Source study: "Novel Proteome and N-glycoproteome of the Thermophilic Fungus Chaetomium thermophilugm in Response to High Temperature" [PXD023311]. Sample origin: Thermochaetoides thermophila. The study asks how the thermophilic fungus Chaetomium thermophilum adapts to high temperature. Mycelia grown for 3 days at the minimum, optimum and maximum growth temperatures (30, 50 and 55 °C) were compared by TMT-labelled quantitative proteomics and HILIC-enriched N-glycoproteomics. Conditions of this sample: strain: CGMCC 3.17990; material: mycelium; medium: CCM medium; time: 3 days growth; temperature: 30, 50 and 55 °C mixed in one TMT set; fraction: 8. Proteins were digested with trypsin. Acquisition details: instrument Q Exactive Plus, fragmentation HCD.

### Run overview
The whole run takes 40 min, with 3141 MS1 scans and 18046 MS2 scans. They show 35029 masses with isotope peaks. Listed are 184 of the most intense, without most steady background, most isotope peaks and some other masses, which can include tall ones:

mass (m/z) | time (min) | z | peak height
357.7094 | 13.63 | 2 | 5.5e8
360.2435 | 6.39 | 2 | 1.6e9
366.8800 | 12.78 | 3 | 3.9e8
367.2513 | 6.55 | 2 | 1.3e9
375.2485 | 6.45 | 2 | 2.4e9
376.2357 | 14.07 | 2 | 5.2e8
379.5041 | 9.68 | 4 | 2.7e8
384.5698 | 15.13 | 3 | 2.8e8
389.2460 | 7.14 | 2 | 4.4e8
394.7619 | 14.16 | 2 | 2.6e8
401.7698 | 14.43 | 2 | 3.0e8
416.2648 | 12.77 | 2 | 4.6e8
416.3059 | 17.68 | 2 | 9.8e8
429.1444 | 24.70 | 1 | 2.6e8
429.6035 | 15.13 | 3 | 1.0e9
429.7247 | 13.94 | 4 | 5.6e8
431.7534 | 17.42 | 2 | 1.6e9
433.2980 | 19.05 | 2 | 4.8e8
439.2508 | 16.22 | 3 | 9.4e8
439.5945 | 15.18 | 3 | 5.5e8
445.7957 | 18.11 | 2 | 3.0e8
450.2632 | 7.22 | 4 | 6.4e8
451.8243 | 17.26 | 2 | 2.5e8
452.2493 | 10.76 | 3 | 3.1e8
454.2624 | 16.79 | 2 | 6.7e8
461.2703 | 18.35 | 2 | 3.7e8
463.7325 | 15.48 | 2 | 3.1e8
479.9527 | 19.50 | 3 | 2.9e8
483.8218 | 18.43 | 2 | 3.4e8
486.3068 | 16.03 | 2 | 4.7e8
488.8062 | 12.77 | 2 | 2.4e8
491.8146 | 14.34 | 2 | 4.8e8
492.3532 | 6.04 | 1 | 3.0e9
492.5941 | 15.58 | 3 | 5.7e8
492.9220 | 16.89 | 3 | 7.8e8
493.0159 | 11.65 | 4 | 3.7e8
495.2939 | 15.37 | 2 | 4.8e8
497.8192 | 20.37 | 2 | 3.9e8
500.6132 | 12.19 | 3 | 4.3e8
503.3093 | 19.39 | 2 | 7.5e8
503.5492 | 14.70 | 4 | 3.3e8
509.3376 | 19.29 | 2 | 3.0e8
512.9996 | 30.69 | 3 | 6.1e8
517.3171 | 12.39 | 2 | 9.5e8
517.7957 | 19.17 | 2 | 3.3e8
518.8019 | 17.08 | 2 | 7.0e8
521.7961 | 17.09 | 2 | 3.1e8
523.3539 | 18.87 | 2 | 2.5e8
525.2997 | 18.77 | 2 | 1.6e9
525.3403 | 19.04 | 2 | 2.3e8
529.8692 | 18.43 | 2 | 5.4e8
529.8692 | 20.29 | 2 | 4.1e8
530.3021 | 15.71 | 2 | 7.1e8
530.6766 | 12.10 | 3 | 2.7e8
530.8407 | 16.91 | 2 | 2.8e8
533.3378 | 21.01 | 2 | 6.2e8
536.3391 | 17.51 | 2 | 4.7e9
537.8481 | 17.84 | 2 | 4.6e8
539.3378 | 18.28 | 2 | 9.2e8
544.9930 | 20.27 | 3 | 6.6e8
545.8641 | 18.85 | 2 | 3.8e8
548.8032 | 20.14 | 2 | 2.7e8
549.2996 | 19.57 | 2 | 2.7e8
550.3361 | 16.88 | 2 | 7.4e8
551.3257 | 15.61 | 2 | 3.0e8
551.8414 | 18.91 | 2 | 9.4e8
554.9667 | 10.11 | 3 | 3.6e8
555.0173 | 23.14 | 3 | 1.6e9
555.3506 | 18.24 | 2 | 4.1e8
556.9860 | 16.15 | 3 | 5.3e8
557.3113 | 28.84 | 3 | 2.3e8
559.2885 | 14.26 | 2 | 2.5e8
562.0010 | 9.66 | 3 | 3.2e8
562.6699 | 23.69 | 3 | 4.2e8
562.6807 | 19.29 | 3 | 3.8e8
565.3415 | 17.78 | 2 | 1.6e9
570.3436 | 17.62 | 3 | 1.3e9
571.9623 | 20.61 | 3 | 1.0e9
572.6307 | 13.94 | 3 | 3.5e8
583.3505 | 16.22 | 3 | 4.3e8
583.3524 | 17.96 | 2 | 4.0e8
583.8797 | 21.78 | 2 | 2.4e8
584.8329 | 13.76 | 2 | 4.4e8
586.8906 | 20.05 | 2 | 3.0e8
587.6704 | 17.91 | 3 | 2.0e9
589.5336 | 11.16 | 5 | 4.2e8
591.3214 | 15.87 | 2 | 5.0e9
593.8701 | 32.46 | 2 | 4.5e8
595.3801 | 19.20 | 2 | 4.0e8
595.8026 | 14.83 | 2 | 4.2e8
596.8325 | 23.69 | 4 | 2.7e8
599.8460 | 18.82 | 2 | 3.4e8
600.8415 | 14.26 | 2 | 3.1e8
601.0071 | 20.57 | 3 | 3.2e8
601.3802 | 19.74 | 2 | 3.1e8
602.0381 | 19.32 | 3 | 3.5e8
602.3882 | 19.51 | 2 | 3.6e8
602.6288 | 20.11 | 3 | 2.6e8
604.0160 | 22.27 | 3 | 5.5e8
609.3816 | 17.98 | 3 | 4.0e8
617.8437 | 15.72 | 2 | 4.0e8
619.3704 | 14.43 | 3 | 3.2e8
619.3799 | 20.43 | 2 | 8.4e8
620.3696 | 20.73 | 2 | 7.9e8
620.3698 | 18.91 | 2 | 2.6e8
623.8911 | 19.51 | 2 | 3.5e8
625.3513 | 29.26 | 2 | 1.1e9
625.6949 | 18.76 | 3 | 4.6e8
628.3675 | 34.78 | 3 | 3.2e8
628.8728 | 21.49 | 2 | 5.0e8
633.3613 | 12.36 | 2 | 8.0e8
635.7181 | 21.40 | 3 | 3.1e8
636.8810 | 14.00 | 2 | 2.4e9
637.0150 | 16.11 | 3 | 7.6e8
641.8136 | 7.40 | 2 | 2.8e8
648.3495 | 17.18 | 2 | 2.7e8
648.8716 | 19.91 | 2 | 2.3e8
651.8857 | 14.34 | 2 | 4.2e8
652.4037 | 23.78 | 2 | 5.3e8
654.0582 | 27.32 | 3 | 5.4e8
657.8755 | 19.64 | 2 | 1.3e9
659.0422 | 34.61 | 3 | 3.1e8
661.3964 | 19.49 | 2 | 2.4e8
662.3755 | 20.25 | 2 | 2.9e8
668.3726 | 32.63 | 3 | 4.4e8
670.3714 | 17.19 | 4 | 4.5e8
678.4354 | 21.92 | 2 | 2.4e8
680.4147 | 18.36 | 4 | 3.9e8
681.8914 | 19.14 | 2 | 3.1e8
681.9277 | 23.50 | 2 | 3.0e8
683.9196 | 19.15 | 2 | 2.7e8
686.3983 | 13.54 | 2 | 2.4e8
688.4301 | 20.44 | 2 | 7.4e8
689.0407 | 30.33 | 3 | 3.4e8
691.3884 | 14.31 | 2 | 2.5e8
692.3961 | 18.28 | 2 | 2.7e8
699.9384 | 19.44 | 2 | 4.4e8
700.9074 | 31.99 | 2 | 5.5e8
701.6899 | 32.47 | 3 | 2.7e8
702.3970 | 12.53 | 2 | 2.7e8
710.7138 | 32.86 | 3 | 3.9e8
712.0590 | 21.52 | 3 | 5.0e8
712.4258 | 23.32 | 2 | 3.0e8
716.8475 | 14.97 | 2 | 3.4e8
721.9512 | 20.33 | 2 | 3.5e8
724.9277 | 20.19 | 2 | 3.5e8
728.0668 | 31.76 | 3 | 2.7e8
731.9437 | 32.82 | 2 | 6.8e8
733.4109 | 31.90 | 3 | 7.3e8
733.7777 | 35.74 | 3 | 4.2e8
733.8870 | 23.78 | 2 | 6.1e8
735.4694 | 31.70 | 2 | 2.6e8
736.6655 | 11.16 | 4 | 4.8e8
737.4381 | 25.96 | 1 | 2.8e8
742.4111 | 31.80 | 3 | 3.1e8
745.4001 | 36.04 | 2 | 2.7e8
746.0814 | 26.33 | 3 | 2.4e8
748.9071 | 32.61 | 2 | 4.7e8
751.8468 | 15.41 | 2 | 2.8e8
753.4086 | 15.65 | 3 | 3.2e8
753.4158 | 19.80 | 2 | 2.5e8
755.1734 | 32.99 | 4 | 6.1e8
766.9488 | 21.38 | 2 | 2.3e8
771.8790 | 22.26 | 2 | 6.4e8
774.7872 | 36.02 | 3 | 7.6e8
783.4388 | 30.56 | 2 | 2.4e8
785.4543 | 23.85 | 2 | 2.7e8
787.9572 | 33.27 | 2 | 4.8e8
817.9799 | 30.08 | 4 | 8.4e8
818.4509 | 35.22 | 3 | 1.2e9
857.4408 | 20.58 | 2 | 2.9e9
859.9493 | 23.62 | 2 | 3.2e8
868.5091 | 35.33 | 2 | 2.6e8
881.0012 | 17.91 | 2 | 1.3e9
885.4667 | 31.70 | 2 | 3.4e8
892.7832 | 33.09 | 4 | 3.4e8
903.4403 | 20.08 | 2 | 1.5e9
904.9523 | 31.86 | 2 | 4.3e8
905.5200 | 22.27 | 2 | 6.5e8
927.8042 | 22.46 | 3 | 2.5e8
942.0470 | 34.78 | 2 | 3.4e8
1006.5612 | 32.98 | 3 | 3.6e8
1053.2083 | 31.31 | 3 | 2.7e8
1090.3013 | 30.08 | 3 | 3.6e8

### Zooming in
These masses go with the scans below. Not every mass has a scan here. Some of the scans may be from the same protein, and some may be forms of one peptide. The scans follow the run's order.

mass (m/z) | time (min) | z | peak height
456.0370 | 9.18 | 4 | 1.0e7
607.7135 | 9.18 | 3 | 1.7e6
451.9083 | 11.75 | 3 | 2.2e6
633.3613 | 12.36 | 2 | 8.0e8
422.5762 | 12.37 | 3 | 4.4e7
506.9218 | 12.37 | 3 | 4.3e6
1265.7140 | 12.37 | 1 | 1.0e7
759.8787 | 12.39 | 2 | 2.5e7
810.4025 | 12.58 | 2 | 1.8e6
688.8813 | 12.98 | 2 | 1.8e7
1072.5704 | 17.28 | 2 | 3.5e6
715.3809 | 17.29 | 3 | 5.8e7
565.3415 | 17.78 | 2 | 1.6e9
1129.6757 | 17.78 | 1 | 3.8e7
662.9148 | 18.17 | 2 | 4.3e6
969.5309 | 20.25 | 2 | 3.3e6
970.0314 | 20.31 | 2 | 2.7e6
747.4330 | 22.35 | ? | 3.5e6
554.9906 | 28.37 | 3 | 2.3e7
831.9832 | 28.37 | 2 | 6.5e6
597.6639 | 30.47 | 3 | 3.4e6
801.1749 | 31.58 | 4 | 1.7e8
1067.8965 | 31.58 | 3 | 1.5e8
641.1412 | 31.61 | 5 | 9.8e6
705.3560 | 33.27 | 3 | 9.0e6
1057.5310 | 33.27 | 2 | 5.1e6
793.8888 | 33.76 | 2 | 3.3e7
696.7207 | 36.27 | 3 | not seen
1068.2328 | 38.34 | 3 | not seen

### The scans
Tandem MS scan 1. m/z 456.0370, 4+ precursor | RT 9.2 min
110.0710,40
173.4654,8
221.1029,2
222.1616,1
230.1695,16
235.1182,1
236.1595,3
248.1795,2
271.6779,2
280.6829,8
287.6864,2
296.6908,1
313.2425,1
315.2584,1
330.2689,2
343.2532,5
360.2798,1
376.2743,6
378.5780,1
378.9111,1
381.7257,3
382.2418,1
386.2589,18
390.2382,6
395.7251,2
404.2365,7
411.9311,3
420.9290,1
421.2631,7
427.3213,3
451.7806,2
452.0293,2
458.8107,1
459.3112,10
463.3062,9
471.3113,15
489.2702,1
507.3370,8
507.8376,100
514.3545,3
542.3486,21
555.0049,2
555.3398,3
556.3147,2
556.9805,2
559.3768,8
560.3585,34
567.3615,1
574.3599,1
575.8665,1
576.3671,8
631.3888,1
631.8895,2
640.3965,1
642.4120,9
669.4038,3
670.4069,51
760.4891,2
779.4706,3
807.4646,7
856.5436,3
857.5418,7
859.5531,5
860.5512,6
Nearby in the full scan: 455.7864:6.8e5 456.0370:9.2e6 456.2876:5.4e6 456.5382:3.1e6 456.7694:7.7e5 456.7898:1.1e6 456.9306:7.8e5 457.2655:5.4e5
Putative peptide: [TMT6plex]-LQAQHPK[TMT6plex]PSK[TMT6plex] (prob. 0.99)
Protein: Nuclear protein localization protein 4 (CTHT_0009420, G0S0B4, Chaetomium thermophilum)
What each peak is:
376.27  y_1
463.31  y_2
560.36  y_3
280.68  y_3^2
459.31  y_4^2
507.84  y_5^2
576.37  y_6^2
640.40  y_7^2
343.25  b_1
471.31  b_2
542.35  b_3
670.41  b_4
807.46  b_5
404.24  b_5^2
631.39  b_7^2
421.26  b_7^3
271.68  y_3-18^2
567.36  y_6-18^2
395.73  b_5-17^2
315.26  a_1
514.35  a_3
642.41  a_4
779.47  a_5
451.78  p-17^4
235.12  internal-HP
110.07  imm(H)
230.17  whole tag
452.03  p-17^4 isotope
631.89  b_7^2 isotope

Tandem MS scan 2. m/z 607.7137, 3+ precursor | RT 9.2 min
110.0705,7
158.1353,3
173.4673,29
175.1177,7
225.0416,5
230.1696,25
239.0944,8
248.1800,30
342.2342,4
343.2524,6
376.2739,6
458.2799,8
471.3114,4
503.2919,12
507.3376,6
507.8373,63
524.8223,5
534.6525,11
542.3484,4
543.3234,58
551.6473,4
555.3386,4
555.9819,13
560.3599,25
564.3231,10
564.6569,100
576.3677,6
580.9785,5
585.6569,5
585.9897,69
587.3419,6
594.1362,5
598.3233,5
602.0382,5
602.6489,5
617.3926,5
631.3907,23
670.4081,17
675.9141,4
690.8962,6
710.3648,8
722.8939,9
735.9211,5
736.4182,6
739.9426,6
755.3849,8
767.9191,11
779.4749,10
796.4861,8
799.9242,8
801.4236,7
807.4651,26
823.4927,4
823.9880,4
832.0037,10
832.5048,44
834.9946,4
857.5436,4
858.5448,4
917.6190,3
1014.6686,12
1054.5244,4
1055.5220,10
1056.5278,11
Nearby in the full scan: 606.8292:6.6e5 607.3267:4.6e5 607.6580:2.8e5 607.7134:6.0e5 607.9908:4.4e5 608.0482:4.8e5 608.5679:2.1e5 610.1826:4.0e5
Same neutral mass as scan 1, in a different charge state and at about the same time. The peaks in common include scan 1's b_3, b_4, b_5, b_7^2, y_1, y_3, y_5^2 and y_6^2.
Putative peptide: [TMT6plex]-LQAQHPK[TMT6plex]PSK[TMT6plex] (prob. 0.99)
Protein: Nuclear protein localization protein 4 (CTHT_0009420, G0S0B4, Chaetomium thermophilum)
What each peak is:
376.27  y_1
560.36  y_3
917.62  y_4
1014.67  y_5
507.84  y_5^2
576.37  y_6^2
675.91  y_8^2
739.94  y_9^2
343.25  b_1
471.31  b_2
542.35  b_3
670.41  b_4
807.47  b_5
631.39  b_7^2
779.47  a_5
602.04  p-17^3
110.07  imm(H)
230.17  whole tag

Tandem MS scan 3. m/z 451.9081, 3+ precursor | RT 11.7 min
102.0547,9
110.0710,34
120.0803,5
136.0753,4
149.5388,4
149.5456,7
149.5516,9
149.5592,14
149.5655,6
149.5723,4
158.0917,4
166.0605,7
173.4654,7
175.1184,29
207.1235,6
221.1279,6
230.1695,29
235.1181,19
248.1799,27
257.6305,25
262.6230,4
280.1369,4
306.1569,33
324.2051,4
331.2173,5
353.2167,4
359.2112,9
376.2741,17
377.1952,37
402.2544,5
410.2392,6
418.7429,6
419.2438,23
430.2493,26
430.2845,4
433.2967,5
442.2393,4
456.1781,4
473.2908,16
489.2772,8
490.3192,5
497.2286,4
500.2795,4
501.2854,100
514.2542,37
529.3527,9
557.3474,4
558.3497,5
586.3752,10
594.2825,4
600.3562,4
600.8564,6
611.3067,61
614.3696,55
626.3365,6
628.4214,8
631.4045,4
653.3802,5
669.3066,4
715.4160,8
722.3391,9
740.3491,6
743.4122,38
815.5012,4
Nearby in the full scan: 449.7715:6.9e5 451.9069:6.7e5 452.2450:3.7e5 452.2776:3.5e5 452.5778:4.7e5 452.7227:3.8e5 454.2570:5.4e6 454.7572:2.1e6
Putative peptide: [TMT6plex]-EAALEPHAMR (prob. 0.99)
Protein: Condensin complex subunit 2 (CTHT_0053810, G0SBJ6, Chaetomium thermophilum)
What each peak is:
175.12  y_1
306.16  y_2
377.20  y_3
514.25  y_4
257.63  y_4^2
611.31  y_5
740.35  y_6
359.21  b_1
430.25  b_2
501.29  b_3
614.37  b_4
743.41  b_5
158.09  y_1-17
497.23  y_4-17
594.28  y_5-17
722.34  y_6-18
331.22  a_1
402.25  a_2
473.29  a_3
586.38  a_4
715.42  a_5
207.12  internal-PH-28
235.12  internal-PH
102.05  imm(E)
110.07  imm(H)
230.17  whole tag
Probable co-eluting peptide: [TMT6plex]-TVVVVHSAGVR/3 at m/z 451.61, with b_2 430.28, y_5 489.28, b_3 529.35, y_6 626.34, b_4 628.42

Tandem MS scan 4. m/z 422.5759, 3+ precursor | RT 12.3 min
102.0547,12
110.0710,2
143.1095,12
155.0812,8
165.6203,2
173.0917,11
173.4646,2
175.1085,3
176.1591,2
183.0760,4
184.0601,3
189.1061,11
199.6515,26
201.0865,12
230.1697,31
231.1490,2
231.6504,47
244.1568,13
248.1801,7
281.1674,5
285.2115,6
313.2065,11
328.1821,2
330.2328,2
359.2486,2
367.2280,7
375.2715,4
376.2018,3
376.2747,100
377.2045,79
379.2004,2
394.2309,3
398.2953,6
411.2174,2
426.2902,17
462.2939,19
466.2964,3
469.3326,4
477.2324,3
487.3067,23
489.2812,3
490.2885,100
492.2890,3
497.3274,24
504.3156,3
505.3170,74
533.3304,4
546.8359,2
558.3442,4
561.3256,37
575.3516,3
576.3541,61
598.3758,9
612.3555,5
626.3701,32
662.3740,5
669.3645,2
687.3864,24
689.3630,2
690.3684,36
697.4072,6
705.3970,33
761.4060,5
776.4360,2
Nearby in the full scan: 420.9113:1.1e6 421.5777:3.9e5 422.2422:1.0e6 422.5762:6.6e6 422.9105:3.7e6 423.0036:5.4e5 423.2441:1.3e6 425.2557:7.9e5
Putative peptide: [TMT6plex]-M[Oxidation]IAEAEK[TMT6plex] (prob. 0.99)
Protein: Heat shock protein 70-like protein (CTHT_0007430, G0RYP6, Chaetomium thermophilum)
What each peak is:
376.27  y_1
505.32  y_2
576.35  y_3
705.40  y_4
776.44  y_5
377.20  b_1
490.29  b_2
561.33  b_3
690.37  b_4
761.41  b_5
359.25  y_1-17
487.31  y_2-18
244.16  y_2-18^2
558.34  y_3-18
687.39  y_4-18
426.29  b_2-64
497.33  b_3-64
626.37  b_4-64
697.41  b_5-64
462.29  a_2
533.33  a_3
662.37  a_4
173.09  internal-AE-28
183.08  internal-AE-18
201.09  internal-AE
102.05  imm(E)
230.17  whole tag

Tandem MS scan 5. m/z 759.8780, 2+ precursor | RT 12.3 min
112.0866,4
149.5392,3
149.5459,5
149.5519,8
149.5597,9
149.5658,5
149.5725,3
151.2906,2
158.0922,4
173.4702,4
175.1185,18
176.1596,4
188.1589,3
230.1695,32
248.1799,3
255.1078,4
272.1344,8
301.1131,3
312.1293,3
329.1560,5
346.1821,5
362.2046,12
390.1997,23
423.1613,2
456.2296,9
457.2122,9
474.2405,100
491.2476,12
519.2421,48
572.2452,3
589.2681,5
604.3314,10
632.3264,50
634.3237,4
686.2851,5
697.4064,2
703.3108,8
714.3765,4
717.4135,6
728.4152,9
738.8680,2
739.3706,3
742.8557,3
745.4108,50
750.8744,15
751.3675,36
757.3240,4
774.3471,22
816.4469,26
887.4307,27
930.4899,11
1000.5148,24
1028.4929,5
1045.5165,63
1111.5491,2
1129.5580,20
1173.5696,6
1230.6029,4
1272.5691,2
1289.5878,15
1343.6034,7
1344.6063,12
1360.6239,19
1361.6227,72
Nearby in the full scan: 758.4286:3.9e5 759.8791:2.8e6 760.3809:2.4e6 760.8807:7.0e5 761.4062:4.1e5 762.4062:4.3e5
Putative peptide: [TMT6plex]-C[Carbamidomethyl]EIIANDQGNR (prob. 0.99)
Protein: Heat shock protein 70-like protein (CTHT_0007430, G0RYP6, Chaetomium thermophilum)
What each peak is:
175.12  y_1
346.18  y_3
474.24  y_4
589.27  y_5
703.31  y_6
774.35  y_7
887.43  y_8
1000.51  y_9
1129.56  y_10
390.20  b_1
519.24  b_2
632.33  b_3
745.41  b_4
816.45  b_5
930.49  b_6
1045.52  b_7
1173.57  b_8
1230.60  b_9
158.09  y_1-17
272.13  y_2-17
329.16  y_3-17
456.23  y_4-18
457.21  y_4-17
572.25  y_5-17
686.29  y_6-17
757.32  y_7-17
1111.55  y_10-18
1028.49  b_7-17
362.20  a_1
491.25  a_2
604.33  a_3
717.41  a_4
750.87  p-18^2
751.37  p-17^2
301.11  internal-AND
112.09  imm(R-17)
230.17  whole tag

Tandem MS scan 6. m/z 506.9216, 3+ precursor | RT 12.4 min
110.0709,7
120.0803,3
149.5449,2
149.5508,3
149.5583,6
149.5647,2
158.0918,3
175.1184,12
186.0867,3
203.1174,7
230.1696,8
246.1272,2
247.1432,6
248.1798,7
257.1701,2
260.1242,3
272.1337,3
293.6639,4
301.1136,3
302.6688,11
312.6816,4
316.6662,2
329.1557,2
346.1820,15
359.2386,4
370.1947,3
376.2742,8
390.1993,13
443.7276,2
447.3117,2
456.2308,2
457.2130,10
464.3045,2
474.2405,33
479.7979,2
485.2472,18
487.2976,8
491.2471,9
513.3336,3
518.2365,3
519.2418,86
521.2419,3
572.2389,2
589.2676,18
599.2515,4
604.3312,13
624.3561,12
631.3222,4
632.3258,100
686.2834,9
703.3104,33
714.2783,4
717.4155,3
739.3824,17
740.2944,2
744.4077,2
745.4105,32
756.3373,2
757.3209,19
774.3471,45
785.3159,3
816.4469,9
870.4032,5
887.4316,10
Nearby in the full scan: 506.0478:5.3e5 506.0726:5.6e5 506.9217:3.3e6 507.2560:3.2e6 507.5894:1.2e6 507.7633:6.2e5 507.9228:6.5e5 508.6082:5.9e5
Same neutral mass as scan 5, at another charge and at about the same time. Recurring here: that scan's b_5, y_1, y_3, y_4, y_5, y_6, y_7 and y_8.
Putative peptide: [TMT6plex]-C[Carbamidomethyl]EIIANDQGNR (prob. 0.99)
Protein: Heat shock protein 70-like protein (CTHT_0007430, G0RYP6, Chaetomium thermophilum)
What each peak is:
175.12  y_1
346.18  y_3
474.24  y_4
589.27  y_5
703.31  y_6
774.35  y_7
887.43  y_8
390.20  b_1
519.24  b_2
632.33  b_3
745.41  b_4
816.45  b_5
158.09  y_1-17
272.13  y_2-17
329.16  y_3-17
456.23  y_4-18
457.21  y_4-17
572.24  y_5-17
686.28  y_6-17
756.34  y_7-18
757.32  y_7-17
870.40  y_8-17
491.25  a_2
604.33  a_3
717.42  a_4
186.09  internal-AN
301.11  internal-AND
230.17  whole tag

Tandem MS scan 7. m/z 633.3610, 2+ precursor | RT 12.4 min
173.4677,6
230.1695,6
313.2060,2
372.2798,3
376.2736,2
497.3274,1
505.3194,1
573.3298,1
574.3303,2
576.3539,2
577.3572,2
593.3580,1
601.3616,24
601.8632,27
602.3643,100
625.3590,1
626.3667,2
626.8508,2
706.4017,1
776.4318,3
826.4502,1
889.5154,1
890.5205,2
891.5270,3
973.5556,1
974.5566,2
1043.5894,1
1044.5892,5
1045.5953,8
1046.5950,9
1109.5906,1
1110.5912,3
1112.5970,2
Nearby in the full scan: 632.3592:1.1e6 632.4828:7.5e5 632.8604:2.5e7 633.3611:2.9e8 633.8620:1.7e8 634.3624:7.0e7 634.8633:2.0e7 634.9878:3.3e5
The same neutral mass as scan 4, in a different charge state and at about the same time. Shared peaks include that scan's y_1, y_2, y_3 and y_5.
Putative peptide: [TMT6plex]-M[Oxidation]IAEAEK[TMT6plex] (prob. 0.90)
Protein: Heat shock protein 70-like protein (CTHT_0007430, G0RYP6, Chaetomium thermophilum)
What each peak is:
376.27  y_1
505.32  y_2
576.35  y_3
776.43  y_5
889.52  y_6
497.33  b_3-64
626.37  b_4-64
826.45  b_6-64
601.36  p-64^2
230.17  whole tag
601.86  p-64^2 isotope

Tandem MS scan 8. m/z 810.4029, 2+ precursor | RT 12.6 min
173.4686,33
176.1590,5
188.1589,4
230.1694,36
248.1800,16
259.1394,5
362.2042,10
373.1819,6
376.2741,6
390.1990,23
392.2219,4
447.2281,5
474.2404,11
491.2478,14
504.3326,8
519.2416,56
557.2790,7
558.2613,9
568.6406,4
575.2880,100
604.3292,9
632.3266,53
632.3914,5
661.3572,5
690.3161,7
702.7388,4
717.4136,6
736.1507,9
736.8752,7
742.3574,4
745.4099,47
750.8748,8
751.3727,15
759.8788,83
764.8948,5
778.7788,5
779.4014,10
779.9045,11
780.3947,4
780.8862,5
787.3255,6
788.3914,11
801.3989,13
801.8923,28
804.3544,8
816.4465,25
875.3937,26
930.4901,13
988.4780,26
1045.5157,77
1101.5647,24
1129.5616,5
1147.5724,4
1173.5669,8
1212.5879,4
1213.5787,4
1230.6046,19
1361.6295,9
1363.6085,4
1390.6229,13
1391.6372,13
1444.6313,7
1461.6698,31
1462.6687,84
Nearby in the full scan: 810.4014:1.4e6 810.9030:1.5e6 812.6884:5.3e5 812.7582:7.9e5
Relative to scan 6, this peptide measures about 101.05 Da heavier. The peaks in common include scan 6's b_1, b_2, b_3, b_4 and b_5. Shifted by that mass: that scan's y_3 to 447.23 (y_4 here), y_4 to 575.29 (y_5 here), y_5 to 690.32 (y_6 here), y_6 to 804.35 (y_7 here), y_7 to 875.39 (y_8 here).
Putative peptide: [TMT6plex]-C[Carbamidomethyl]EIIANDQGNRT (prob. 0.99)
Protein: Heat shock protein 70-like protein (CTHT_0007430, G0RYP6, Chaetomium thermophilum)
What each peak is:
447.23  y_4
575.29  y_5
690.32  y_6
804.35  y_7
875.39  y_8
988.48  y_9
1101.56  y_10
390.20  b_1
519.24  b_2
632.33  b_3
745.41  b_4
816.45  b_5
930.49  b_6
1045.52  b_7
1173.57  b_8
1230.60  b_9
750.87  b_11^2
259.14  y_2-17
373.18  y_3-17
557.28  y_5-18
558.26  y_5-17
787.33  y_7-17
1212.59  b_9-18
1213.58  b_9-17
742.36  b_11-17^2
362.20  a_1
491.25  a_2
604.33  a_3
717.41  a_4
801.40  p-18^2
801.89  p-17^2
230.17  whole tag
751.37  b_11^2 isotope

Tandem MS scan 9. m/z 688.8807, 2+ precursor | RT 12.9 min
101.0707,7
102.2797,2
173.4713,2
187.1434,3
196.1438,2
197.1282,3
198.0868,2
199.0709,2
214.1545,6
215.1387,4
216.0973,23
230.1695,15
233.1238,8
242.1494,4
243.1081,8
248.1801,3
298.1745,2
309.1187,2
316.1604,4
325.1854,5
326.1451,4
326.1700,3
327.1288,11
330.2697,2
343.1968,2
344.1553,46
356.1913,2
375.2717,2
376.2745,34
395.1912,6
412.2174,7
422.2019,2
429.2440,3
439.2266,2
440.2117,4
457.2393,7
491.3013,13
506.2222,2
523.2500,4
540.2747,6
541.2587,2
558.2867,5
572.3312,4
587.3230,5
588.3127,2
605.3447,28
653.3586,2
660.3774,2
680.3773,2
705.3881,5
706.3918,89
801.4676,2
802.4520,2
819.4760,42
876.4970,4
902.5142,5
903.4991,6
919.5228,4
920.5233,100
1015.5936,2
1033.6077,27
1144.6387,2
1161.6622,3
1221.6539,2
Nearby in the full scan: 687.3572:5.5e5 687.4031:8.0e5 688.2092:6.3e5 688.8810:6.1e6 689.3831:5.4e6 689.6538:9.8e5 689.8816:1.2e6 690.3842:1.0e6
Putative peptide: TNQITITNDK[TMT6plex] (prob. 0.99)
Protein: Heat shock protein 70-like protein (CTHT_0007430, G0RYP6, Chaetomium thermophilum)
What each peak is:
376.27  y_1
491.30  y_2
605.34  y_3
706.39  y_4
819.48  y_5
920.52  y_6
1033.61  y_7
1161.66  y_8
216.10  b_2
344.16  b_3
457.24  b_4
558.29  b_5
588.31  y_3-17
801.47  y_5-18
802.45  y_5-17
902.51  y_6-18
903.50  y_6-17
1015.59  y_7-18
1144.64  y_8-17
572.33  y_8-18^2
198.09  b_2-18
199.07  b_2-17
326.15  b_3-18
327.13  b_3-17
439.23  b_4-18
440.21  b_4-17
540.27  b_5-18
541.26  b_5-17
653.36  b_6-18
316.16  a_3
429.24  a_4
187.14  internal-IT-28
197.13  internal-IT-18
214.15  internal-QI-28
215.14  internal-IT
242.15  internal-QI
243.11  internal-NQ
325.19  internal-QIT-18
343.20  internal-QIT
356.19  internal-NQI
101.07  imm(Q)
230.17  whole tag

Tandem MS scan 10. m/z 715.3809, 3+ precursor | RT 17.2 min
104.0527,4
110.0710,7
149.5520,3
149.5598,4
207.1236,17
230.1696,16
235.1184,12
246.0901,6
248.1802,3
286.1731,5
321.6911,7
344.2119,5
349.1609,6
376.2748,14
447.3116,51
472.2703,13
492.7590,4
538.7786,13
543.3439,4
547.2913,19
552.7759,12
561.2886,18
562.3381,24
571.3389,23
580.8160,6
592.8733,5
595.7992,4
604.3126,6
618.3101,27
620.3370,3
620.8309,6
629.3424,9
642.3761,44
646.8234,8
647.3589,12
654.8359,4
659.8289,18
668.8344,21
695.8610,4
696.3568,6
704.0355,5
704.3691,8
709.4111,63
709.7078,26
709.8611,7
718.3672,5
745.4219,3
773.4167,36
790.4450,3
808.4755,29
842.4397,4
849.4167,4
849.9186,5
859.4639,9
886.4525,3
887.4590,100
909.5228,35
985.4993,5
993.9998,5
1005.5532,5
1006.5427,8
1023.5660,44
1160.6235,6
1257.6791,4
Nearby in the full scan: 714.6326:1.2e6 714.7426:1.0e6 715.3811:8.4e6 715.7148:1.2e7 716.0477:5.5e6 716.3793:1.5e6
Putative peptide: [TMT6plex]-NQVAMNPHNTVFDAK[TMT6plex] (prob. 0.99)
Protein: Heat shock protein 70-like protein (CTHT_0007430, G0RYP6, Chaetomium thermophilum)
What each peak is:
376.27  y_1
447.31  y_2
562.34  y_3
709.41  y_4
808.48  y_5
909.52  y_6
1023.57  y_7
1160.62  y_8
580.82  y_8^2
1257.68  y_9
629.34  y_9^2
344.21  b_1
472.27  b_2
571.34  b_3
642.38  b_4
773.42  b_5
887.46  b_6
561.29  b_8^2
618.31  b_9^2
668.83  b_10^2
718.37  b_11^2
849.42  b_13^2
1005.55  y_7-18
1006.54  y_7-17
620.34  y_9-18^2
620.83  y_9-17^2
552.78  b_8-17^2
659.83  b_10-18^2
709.86  b_11-17^2
543.34  a_3
745.42  a_5
859.46  a_6
709.71  p-17^3
207.12  internal-PH-28
235.12  internal-PH
246.09  internal-MN
349.16  internal-NPH
104.05  imm(M)
110.07  imm(H)
230.17  whole tag
849.92  b_13^2 isotope

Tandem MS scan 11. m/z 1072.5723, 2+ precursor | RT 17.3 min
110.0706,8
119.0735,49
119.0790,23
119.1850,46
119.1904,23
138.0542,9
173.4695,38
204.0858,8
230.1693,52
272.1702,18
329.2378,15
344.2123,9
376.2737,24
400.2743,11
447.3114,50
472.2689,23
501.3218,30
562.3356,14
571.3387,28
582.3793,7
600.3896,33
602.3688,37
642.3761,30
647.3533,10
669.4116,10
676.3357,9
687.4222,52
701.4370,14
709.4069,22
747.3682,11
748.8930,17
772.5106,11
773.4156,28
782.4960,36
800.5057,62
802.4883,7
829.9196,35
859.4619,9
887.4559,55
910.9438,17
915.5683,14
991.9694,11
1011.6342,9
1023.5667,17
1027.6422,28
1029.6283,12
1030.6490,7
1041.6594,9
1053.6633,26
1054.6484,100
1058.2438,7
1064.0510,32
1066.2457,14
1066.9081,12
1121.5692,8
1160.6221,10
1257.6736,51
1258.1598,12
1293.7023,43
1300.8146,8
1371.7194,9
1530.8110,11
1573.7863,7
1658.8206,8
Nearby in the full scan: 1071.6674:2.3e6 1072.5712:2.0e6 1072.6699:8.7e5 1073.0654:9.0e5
The same neutral mass as scan 10, in a different charge state and at about the same time. Recurring here: that scan's b_6, y_1, y_2, y_3, y_4, y_7, y_8 and y_9.
Putative peptide: [TMT6plex]-NQVAMNPHNTVFDAK[TMT6plex] (prob. 0.99)
Protein: Heat shock protein 70-like protein (CTHT_0007430, G0RYP6, Chaetomium thermophilum)
What each peak is:
376.27  y_1
447.31  y_2
562.34  y_3
709.41  y_4
1023.57  y_7
1160.62  y_8
1257.67  y_9
1371.72  y_10
1573.79  y_12
344.21  b_1
472.27  b_2
571.34  b_3
642.38  b_4
773.42  b_5
887.46  b_6
1121.57  b_8
859.46  a_6
1064.05  p-17^2
110.07  imm(H)
230.17  whole tag

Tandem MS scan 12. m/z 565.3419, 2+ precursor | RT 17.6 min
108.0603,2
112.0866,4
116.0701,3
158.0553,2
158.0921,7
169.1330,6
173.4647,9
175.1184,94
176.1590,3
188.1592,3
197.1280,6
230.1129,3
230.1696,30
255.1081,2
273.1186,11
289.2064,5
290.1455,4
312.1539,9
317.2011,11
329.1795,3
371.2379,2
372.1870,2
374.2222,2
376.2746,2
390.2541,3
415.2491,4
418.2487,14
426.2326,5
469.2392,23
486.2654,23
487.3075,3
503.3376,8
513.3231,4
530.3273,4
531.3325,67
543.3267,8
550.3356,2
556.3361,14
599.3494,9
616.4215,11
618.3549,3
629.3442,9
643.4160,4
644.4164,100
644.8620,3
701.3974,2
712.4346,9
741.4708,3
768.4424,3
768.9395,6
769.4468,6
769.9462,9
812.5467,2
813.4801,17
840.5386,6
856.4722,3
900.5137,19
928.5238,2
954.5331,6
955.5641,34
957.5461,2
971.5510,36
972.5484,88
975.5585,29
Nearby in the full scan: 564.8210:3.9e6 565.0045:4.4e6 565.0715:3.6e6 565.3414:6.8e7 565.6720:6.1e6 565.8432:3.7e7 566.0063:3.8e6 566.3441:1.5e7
Putative peptide: [TMT6plex]-STLIPVDR (prob. 0.99)
Protein: Heat shock protein 70-like protein (CTHT_0007430, G0RYP6, Chaetomium thermophilum)
What each peak is:
175.12  y_1
290.15  y_2
486.27  y_4
599.35  y_5
712.43  y_6
813.48  y_7
317.20  b_1
418.25  b_2
531.33  b_3
644.42  b_4
741.47  b_5
840.54  b_6
955.56  b_7
158.09  y_1-17
273.12  y_2-17
372.19  y_3-17
469.24  y_4-17
513.32  b_3-18
289.21  a_1
390.25  a_2
503.34  a_3
616.42  a_4
812.55  a_6
556.34  p-18^2
169.13  internal-PV-28
197.13  internal-PV
312.15  internal-PVD
112.09  imm(R-17)
230.17  whole tag

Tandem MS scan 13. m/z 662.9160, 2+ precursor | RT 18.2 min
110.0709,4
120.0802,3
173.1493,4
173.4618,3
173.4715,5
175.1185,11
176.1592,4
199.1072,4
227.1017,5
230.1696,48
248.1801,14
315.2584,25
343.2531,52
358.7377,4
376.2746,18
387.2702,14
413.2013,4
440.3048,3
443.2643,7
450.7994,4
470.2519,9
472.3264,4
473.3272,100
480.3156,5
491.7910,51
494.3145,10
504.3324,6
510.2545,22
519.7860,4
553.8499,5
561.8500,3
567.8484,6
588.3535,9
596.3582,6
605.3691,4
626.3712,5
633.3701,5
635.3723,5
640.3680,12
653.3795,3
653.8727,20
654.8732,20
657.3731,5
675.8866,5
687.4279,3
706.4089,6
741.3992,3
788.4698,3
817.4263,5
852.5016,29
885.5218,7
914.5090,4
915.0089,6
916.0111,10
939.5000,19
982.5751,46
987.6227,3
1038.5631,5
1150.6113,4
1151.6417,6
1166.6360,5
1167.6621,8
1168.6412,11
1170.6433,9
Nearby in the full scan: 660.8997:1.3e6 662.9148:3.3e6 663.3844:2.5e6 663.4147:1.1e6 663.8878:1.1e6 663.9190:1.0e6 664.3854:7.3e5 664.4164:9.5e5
Putative peptide: [TMT6plex]-LPPTVDPK[TMT6plex] (prob. 0.99)
Protein: Nuclear protein localization protein 4 (CTHT_0009420, G0S0B4, Chaetomium thermophilum)
What each peak is:
376.27  y_1
473.33  y_2
588.35  y_3
687.43  y_4
788.47  y_5
885.52  y_6
443.26  y_6^2
982.58  y_7
491.79  y_7^2
343.25  b_1
440.30  b_2
852.50  b_6
315.26  a_1
199.11  internal-PT
413.20  internal-PTVD
510.25  internal-PPTVD
230.17  whole tag

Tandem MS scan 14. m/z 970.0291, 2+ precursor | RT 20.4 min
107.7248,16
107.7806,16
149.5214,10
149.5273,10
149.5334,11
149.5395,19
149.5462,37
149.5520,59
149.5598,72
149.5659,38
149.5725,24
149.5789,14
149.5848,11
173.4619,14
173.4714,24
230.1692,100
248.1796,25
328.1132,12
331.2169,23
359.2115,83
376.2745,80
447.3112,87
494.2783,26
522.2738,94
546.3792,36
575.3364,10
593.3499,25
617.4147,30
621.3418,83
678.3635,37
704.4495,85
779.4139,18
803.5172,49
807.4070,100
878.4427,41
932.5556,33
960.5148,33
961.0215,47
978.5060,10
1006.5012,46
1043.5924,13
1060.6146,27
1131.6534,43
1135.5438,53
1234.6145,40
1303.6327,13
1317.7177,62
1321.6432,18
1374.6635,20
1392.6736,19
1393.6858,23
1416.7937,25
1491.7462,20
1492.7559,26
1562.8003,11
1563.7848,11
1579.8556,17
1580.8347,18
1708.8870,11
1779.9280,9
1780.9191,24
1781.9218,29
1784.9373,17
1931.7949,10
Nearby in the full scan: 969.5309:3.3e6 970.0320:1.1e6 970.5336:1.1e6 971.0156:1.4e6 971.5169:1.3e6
Putative peptide: [TMT6plex]-EYVGEAQEVSAVAK[TMT6plex] as its M+1 isotope (prob. 0.99)
Protein: Nuclear protein localization protein 4 (CTHT_0009420, G0S0B4, Chaetomium thermophilum)
What each peak is:
376.27  y_1
447.31  y_2
546.38  y_3
617.41  y_4
704.45  y_5
803.52  y_6
932.56  y_7
1060.61  y_8
1131.65  y_9
1317.72  y_11
1416.79  y_12
1579.86  y_13
359.21  b_1
522.27  b_2
621.34  b_3
678.36  b_4
807.41  b_5
878.44  b_6
1006.50  b_7
1135.54  b_8
1234.61  b_9
1321.64  b_10
1392.67  b_11
1491.75  b_12
1043.59  y_8-17
1303.63  b_10-18
1374.66  b_11-18
331.22  a_1
494.28  a_2
593.35  a_3
779.41  a_5
978.51  a_7
961.02  p-17^2
230.17  whole tag
1393.69  b_11 isotope
1492.76  b_12 isotope

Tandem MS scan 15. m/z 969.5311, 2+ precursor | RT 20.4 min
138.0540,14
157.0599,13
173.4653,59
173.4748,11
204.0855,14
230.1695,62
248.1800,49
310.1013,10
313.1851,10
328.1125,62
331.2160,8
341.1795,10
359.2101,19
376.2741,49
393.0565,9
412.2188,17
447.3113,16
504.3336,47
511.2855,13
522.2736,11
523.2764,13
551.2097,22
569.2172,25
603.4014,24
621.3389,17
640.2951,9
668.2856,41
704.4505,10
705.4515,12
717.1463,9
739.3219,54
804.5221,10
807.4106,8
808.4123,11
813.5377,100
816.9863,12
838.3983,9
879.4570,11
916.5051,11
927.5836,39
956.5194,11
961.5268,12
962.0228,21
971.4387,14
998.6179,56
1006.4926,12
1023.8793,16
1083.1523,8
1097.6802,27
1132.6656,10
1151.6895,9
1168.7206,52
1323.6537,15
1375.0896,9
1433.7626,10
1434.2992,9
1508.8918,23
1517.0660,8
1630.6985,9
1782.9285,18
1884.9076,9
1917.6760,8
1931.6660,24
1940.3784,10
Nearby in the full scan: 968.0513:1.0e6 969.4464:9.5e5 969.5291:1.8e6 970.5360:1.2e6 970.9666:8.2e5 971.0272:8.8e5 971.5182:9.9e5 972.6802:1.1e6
Putative peptide: [TMT6plex]-EYVGEAQEVSAVAK[TMT6plex] (prob. 0.90)
Protein: Nuclear protein localization protein 4 (CTHT_0009420, G0S0B4, Chaetomium thermophilum)
What each peak is:
376.27  y_1
447.31  y_2
704.45  y_5
359.21  b_1
522.27  b_2
621.34  b_3
807.41  b_5
1006.49  b_7
331.22  a_1
230.17  whole tag

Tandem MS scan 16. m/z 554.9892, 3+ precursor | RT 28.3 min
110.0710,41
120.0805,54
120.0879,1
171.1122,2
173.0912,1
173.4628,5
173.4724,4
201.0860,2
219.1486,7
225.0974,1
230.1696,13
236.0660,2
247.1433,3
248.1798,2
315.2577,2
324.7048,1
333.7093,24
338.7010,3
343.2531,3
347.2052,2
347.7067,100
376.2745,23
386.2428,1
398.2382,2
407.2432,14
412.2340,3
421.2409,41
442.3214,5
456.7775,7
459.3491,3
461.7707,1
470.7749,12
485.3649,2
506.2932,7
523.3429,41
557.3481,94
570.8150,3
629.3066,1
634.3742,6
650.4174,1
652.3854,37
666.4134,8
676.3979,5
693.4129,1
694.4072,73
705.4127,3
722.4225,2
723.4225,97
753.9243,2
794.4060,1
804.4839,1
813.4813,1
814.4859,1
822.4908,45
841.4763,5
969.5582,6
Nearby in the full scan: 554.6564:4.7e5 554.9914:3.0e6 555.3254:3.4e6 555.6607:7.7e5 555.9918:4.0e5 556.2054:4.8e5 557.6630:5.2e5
Putative peptide: [TMT6plex]-LVN[Deamidated]HFVAEFK[TMT6plex] (prob. 0.99)
Protein: Heat shock protein 70-like protein (CTHT_0007430, G0RYP6, Chaetomium thermophilum)
What each peak is:
376.27  y_1
523.34  y_2
652.39  y_3
723.42  y_4
822.49  y_5
969.56  y_6
343.25  b_1
442.32  b_2
557.35  b_3
694.41  b_4
347.71  b_4^2
841.48  b_5
421.24  b_5^2
470.77  b_6^2
506.29  b_7^2
570.82  b_8^2
634.37  y_3-18
705.41  y_4-18
804.48  y_5-18
676.40  b_4-18
338.70  b_4-18^2
412.23  b_5-18^2
461.77  b_6-18^2
315.26  a_1
666.41  a_4
813.48  a_5
171.11  internal-VA
173.09  internal-AE-28
201.09  internal-AE
219.15  internal-FV-28
247.14  internal-FV
110.07  imm(H)
120.08  imm(F)
230.17  whole tag

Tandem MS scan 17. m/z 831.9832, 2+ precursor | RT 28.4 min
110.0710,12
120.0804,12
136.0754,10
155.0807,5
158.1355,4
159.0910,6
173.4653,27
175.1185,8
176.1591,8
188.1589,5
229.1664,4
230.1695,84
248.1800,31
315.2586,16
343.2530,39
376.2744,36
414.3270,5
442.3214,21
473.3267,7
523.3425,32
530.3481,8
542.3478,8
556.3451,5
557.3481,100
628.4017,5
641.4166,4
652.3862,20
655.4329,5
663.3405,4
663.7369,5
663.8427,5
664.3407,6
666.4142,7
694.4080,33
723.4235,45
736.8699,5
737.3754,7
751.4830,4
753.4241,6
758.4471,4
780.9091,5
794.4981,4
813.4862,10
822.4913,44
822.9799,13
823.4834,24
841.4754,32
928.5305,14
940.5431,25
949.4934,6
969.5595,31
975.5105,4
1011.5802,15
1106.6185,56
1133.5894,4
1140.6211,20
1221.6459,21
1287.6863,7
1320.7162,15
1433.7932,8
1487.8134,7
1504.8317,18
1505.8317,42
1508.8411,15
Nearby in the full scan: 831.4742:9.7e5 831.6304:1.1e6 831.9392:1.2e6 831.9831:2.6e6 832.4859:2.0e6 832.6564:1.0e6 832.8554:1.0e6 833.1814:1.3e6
Same neutral mass as scan 16, in a different charge state and at about the same time. The peaks in common include that scan's b_4, b_5, y_1, y_2, y_3, y_4, y_5 and y_6.
Putative peptide: [TMT6plex]-LVN[Deamidated]HFVAEFK[TMT6plex] (prob. 0.99)
Protein: Heat shock protein 70-like protein (CTHT_0007430, G0RYP6, Chaetomium thermophilum)
What each peak is:
376.27  y_1
523.34  y_2
652.39  y_3
723.42  y_4
822.49  y_5
969.56  y_6
1106.62  y_7
1221.65  y_8
1320.72  y_9
343.25  b_1
442.32  b_2
557.35  b_3
694.41  b_4
841.48  b_5
940.54  b_6
1011.58  b_7
1140.62  b_8
1287.69  b_9
315.26  a_1
414.33  a_2
666.41  a_4
813.49  a_5
822.98  p-18^2
110.07  imm(H)
120.08  imm(F)
230.17  whole tag
823.48  p-18^2 isotope

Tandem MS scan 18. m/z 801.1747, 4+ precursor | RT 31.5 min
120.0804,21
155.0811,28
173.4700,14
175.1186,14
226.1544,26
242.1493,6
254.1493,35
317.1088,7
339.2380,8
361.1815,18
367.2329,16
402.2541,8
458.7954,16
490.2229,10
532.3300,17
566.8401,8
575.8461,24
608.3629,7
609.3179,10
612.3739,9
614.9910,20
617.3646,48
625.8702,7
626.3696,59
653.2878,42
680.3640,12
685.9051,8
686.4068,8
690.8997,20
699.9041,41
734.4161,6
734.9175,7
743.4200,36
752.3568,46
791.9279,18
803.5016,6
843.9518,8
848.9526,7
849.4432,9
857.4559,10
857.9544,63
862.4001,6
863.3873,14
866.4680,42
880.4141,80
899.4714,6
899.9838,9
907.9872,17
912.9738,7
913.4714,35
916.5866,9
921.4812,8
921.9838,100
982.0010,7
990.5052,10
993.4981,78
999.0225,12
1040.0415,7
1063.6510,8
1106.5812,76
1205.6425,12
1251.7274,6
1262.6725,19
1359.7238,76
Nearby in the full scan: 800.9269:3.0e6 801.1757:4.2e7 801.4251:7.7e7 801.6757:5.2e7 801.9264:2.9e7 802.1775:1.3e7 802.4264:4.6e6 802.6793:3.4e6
Putative peptide: [TMT6plex]-K[TMT6plex]SEIFSTFSDNQPGVLIQVYEGER (prob. 0.99)
Protein: Heat shock protein 70-like protein (CTHT_0007430, G0RYP6, Chaetomium thermophilum)
What each peak is:
175.12  y_1
361.18  y_3
490.22  y_4
653.29  y_5
752.36  y_6
880.41  y_7
993.50  y_8
1106.58  y_9
1205.64  y_10
1262.67  y_11
1359.72  y_12
680.36  y_12^2
803.50  b_3
402.25  b_3^2
916.59  b_4
458.80  b_4^2
1063.65  b_5
532.33  b_5^2
575.85  b_6^2
1251.73  b_7
626.37  b_7^2
699.90  b_8^2
743.42  b_9^2
857.95  b_11^2
921.98  b_12^2
999.02  b_14^2
862.40  y_7-18
863.39  y_7-17
566.84  b_6-18^2
617.36  b_7-18^2
690.90  b_8-18^2
734.42  b_9-18^2
791.93  b_10-18^2
848.95  b_11-18^2
849.44  b_11-17^2
912.97  b_12-18^2
913.47  b_12-17^2
990.51  b_14-17^2
1040.04  b_15-17^2
155.08  internal-PG
242.15  internal-IQ
254.15  internal-PGV
317.11  internal-SDN
367.23  internal-PGVL
120.08  imm(F)
734.92  b_9-18^2 isotope

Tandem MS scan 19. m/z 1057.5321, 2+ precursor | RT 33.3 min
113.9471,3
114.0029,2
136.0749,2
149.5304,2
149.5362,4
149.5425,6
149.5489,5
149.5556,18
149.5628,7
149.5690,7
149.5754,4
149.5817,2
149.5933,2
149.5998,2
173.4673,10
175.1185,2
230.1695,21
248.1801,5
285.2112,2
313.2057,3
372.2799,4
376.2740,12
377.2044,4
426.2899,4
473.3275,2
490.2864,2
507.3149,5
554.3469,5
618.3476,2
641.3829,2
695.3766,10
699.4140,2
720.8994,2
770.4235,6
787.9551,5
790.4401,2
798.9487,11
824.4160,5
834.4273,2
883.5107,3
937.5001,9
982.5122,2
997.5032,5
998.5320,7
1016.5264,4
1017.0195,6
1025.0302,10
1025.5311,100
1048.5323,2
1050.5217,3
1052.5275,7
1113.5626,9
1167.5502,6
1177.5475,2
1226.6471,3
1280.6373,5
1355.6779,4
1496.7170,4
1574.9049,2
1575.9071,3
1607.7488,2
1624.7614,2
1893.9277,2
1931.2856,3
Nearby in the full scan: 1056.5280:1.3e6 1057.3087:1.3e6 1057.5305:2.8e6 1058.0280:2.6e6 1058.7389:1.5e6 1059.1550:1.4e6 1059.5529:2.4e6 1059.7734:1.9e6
Putative peptide: [TMT6plex]-M[Oxidation]IQSEIDDLEGMMK[TMT6plex] (prob. 0.99)
Protein: Uncharacterized protein (CTHT_0060540, G0SF23, Chaetomium thermophilum)
What each peak is:
376.27  y_1
507.31  y_2
695.38  y_4
824.42  y_5
937.50  y_6
1052.53  y_7
1167.55  y_8
1280.64  y_9
1496.72  y_11
1624.76  y_12
377.20  b_1
490.29  b_2
618.35  b_3
834.43  b_5
1177.55  b_8
1607.75  b_12
426.29  b_2-64
554.35  b_3-64
641.38  b_4-64
770.42  b_5-64
883.51  b_6-64
998.53  b_7-64
1113.56  b_8-64
1226.65  b_9-64
1355.68  b_10-64
1025.53  p-64^2
1048.53  p-18^2
230.17  whole tag

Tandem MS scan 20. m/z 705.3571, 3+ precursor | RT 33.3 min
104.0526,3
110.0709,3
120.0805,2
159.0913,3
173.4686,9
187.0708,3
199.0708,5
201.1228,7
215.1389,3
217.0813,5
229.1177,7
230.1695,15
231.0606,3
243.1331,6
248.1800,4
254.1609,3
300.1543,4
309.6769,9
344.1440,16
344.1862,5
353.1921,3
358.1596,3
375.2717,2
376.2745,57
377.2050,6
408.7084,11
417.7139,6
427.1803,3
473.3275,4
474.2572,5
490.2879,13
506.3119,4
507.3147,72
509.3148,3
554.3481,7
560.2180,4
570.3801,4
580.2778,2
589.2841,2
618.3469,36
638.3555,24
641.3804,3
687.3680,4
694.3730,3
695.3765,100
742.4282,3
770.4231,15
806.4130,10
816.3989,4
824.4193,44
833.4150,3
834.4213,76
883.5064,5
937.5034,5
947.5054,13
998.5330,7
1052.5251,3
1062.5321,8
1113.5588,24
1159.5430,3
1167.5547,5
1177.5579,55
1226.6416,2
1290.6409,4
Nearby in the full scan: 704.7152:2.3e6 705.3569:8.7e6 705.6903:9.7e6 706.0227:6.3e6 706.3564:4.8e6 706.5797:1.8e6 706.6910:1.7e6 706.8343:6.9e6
The same neutral mass as scan 19, in a different charge state and at about the same time. The peaks in common include that scan's b_8, y_1, y_2, y_4, y_5, y_6, y_7 and y_8.
Putative peptide: [TMT6plex]-M[Oxidation]IQSEIDDLEGMMK[TMT6plex] (prob. 0.99)
Protein: Uncharacterized protein (CTHT_0060540, G0SF23, Chaetomium thermophilum)
What each peak is:
376.27  y_1
507.31  y_2
254.16  y_2^2
638.36  y_3
695.38  y_4
824.42  y_5
937.50  y_6
1052.53  y_7
1167.55  y_8
377.21  b_1
490.29  b_2
618.35  b_3
834.42  b_5
947.51  b_6
1062.53  b_7
1177.56  b_8
1290.64  b_9
806.41  y_5-18
554.35  b_3-64
641.38  b_4-64
687.37  b_4-18
770.42  b_5-64
883.51  b_6-64
998.53  b_7-64
1113.56  b_8-64
1159.54  b_8-18
1226.64  b_9-64
187.07  internal-EG
199.07  internal-SE-18
201.12  internal-ID-28
215.14  internal-EI-28
217.08  internal-SE
229.12  internal-ID
231.06  internal-DD
243.13  internal-EI
300.15  internal-LEG
344.14  internal-IDD
358.16  internal-EID
104.05  imm(M)
230.17  whole tag

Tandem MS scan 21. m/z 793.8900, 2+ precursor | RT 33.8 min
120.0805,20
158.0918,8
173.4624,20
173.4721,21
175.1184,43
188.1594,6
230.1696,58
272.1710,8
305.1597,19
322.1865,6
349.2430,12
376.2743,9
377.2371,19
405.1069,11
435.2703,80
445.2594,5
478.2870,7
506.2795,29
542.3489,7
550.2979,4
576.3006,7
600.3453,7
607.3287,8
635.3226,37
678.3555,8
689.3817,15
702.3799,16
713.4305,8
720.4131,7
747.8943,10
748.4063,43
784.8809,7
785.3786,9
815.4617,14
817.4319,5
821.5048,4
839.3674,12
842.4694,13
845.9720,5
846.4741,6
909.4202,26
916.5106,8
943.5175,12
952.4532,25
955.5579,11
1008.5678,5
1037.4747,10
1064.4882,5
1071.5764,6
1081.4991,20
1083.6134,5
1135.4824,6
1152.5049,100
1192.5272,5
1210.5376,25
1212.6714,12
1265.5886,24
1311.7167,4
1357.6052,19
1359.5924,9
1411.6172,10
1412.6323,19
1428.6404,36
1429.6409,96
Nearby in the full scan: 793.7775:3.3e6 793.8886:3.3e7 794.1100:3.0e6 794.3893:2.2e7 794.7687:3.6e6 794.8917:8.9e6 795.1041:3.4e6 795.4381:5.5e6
Putative peptide: [TMT6plex]-FEELC[Carbamidomethyl]Q[Deamidated]DLFR (prob. 0.99)
Protein: Heat shock protein 70-like protein (CTHT_0007430, G0RYP6, Chaetomium thermophilum)
What each peak is:
175.12  y_1
322.19  y_2
435.27  y_3
550.30  y_4
839.37  y_6
952.45  y_7
1081.50  y_8
1210.54  y_9
377.24  b_1
506.28  b_2
635.32  b_3
748.41  b_4
1037.47  b_6
1152.50  b_7
1265.59  b_8
158.09  y_1-17
305.16  y_2-17
1192.53  y_9-18
1135.48  b_7-17
349.24  a_1
478.29  a_2
607.33  a_3
720.41  a_4
784.88  p-18^2
785.38  p-17^2
405.11  internal-C[Carbamidomethyl]Q[Deamidated]D
120.08  imm(F)
230.17  whole tag

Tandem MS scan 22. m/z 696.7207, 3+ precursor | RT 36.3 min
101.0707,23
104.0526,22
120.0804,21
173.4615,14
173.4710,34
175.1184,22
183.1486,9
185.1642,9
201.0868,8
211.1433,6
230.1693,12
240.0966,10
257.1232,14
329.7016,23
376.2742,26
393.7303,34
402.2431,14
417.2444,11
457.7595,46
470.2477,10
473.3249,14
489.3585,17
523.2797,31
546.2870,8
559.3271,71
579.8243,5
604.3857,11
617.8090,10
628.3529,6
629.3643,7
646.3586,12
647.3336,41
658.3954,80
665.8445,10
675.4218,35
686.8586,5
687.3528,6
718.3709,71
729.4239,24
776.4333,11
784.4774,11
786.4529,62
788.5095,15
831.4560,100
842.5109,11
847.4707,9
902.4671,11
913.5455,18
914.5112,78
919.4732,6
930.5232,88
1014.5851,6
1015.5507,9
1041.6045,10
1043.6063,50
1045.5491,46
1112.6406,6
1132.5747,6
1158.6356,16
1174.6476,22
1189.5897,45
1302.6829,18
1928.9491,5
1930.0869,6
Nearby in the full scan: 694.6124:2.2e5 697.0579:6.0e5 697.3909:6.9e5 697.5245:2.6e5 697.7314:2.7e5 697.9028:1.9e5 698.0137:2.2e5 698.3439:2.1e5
Putative peptide: [TMT6plex]-LSEVQQMLVIATEIER (prob. 0.99)
Protein: Uncharacterized protein (CTHT_0066800, G0SGL9, Chaetomium thermophilum)
What each peak is:
175.12  y_1
417.24  y_3
546.29  y_4
647.33  y_5
718.37  y_6
831.46  y_7
930.52  y_8
1043.61  y_9
1174.65  y_10
559.33  b_3
658.40  b_4
786.45  b_5
914.51  b_6
1045.55  b_7
1158.64  b_8
257.12  internal-QQ
101.07  imm(Q)
104.05  imm(M)
230.17  whole tag

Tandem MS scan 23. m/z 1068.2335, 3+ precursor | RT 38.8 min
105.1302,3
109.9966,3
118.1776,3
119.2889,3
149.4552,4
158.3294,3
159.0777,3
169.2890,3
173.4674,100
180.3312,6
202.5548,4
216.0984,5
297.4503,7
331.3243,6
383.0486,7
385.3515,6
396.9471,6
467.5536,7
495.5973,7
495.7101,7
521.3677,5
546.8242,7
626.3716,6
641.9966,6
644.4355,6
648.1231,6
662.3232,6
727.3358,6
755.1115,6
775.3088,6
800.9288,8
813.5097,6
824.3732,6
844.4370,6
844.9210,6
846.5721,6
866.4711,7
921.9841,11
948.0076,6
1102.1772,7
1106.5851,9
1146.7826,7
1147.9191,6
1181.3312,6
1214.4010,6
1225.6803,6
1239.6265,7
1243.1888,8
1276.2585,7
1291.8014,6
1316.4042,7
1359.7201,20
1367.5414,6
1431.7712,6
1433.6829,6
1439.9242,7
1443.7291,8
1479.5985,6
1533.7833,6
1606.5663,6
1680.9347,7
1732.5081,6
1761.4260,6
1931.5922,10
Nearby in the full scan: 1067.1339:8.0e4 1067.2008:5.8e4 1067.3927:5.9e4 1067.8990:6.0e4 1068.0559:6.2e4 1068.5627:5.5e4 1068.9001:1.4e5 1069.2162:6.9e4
Putative peptide: [TMT6plex]-K[TMT6plex]SEIFSTFSDNQPGVLIQVYEGER as its M+1 isotope (prob. 0.60); else other (prob. 0.40)
Protein: Heat shock protein 70-like protein (CTHT_0007430, G0RYP6, Chaetomium thermophilum), if the peptide is right
What each peak is:
1106.59  y_9
1359.72  y_12
626.37  b_7^2
800.93  b_10^2
921.98  b_12^2
1225.68  b_18^2

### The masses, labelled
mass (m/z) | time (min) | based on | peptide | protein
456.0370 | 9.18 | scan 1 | [TMT6plex]-LQAQHPK[TMT6plex]PSK[TMT6plex] | Nuclear protein localization protein 4 (G0S0B4)
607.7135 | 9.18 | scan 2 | [TMT6plex]-LQAQHPK[TMT6plex]PSK[TMT6plex] | Nuclear protein localization protein 4 (G0S0B4)
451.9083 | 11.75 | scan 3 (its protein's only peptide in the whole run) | [TMT6plex]-EAALEPHAMR | Condensin complex subunit 2 (G0SBJ6) (rests on one peptide)
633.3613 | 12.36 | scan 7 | [TMT6plex]-M[Oxidation]IAEAEK[TMT6plex] | Heat shock protein 70-like protein (G0RYP6)
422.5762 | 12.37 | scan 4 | [TMT6plex]-M[Oxidation]IAEAEK[TMT6plex] | Heat shock protein 70-like protein (G0RYP6)
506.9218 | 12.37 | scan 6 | [TMT6plex]-C[Carbamidomethyl]EIIANDQGNR | Heat shock protein 70-like protein (G0RYP6)
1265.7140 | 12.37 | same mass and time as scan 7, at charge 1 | [TMT6plex]-M[Oxidation]IAEAEK[TMT6plex] | Heat shock protein 70-like protein (G0RYP6)
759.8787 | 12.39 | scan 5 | [TMT6plex]-C[Carbamidomethyl]EIIANDQGNR | Heat shock protein 70-like protein (G0RYP6)
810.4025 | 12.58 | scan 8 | [TMT6plex]-C[Carbamidomethyl]EIIANDQGNRT | Heat shock protein 70-like protein (G0RYP6)
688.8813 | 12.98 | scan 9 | TNQITITNDK[TMT6plex] | Heat shock protein 70-like protein (G0RYP6)
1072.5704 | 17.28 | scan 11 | [TMT6plex]-NQVAMNPHNTVFDAK[TMT6plex] | Heat shock protein 70-like protein (G0RYP6)
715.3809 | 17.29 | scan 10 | [TMT6plex]-NQVAMNPHNTVFDAK[TMT6plex] | Heat shock protein 70-like protein (G0RYP6)
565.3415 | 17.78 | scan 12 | [TMT6plex]-STLIPVDR | Heat shock protein 70-like protein (G0RYP6)
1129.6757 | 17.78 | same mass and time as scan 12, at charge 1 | [TMT6plex]-STLIPVDR | Heat shock protein 70-like protein (G0RYP6)
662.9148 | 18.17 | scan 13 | [TMT6plex]-LPPTVDPK[TMT6plex] | Nuclear protein localization protein 4 (G0S0B4)
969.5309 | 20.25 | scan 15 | [TMT6plex]-EYVGEAQEVSAVAK[TMT6plex] | Nuclear protein localization protein 4 (G0S0B4)
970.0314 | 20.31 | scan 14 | [TMT6plex]-EYVGEAQEVSAVAK[TMT6plex] as its M+1 isotope | Nuclear protein localization protein 4 (G0S0B4)
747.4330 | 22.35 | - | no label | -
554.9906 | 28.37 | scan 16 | [TMT6plex]-LVN[Deamidated]HFVAEFK[TMT6plex] | Heat shock protein 70-like protein (G0RYP6)
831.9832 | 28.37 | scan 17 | [TMT6plex]-LVN[Deamidated]HFVAEFK[TMT6plex] | Heat shock protein 70-like protein (G0RYP6)
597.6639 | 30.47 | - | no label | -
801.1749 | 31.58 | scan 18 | [TMT6plex]-K[TMT6plex]SEIFSTFSDNQPGVLIQVYEGER | Heat shock protein 70-like protein (G0RYP6)
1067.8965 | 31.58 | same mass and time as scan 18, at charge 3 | [TMT6plex]-K[TMT6plex]SEIFSTFSDNQPGVLIQVYEGER | Heat shock protein 70-like protein (G0RYP6)
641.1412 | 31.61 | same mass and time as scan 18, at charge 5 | [TMT6plex]-K[TMT6plex]SEIFSTFSDNQPGVLIQVYEGER | Heat shock protein 70-like protein (G0RYP6)
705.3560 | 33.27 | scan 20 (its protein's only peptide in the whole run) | [TMT6plex]-M[Oxidation]IQSEIDDLEGMMK[TMT6plex] | Uncharacterized protein (G0SF23) (rests on one peptide)
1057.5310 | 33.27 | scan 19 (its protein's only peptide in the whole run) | [TMT6plex]-M[Oxidation]IQSEIDDLEGMMK[TMT6plex] | Uncharacterized protein (G0SF23) (rests on one peptide)
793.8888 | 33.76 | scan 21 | [TMT6plex]-FEELC[Carbamidomethyl]Q[Deamidated]DLFR | Heat shock protein 70-like protein (G0RYP6)
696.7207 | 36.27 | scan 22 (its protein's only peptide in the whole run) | [TMT6plex]-LSEVQQMLVIATEIER | Uncharacterized protein (G0SGL9) (rests on one peptide)
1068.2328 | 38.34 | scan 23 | [TMT6plex]-K[TMT6plex]SEIFSTFSDNQPGVLIQVYEGER as its M+1 isotope (uncertain) | Heat shock protein 70-like protein (G0RYP6), if the peptide is right

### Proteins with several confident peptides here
- Scans 1, 2, 13, 14 and 15: 3 peptides of Nuclear protein localization protein 4 (CTHT_0009420, G0S0B4, Chaetomium thermophilum). These scans cover residues 33-40, 381-390 and 516-529 of its 659 residues.
- Scans 4, 5, 6, 7, 8, 9, 10, 11, 12, 16, 17, 18 and 21: 9 peptides of Heat shock protein 70-like protein (CTHT_0007430, G0RYP6, Chaetomium thermophilum). These scans cover residues 24-35, 55-69, 235-244, 300-317, 423-446, 497-506 and 517-523 of its 649 residues. Scan 23 may belong here too.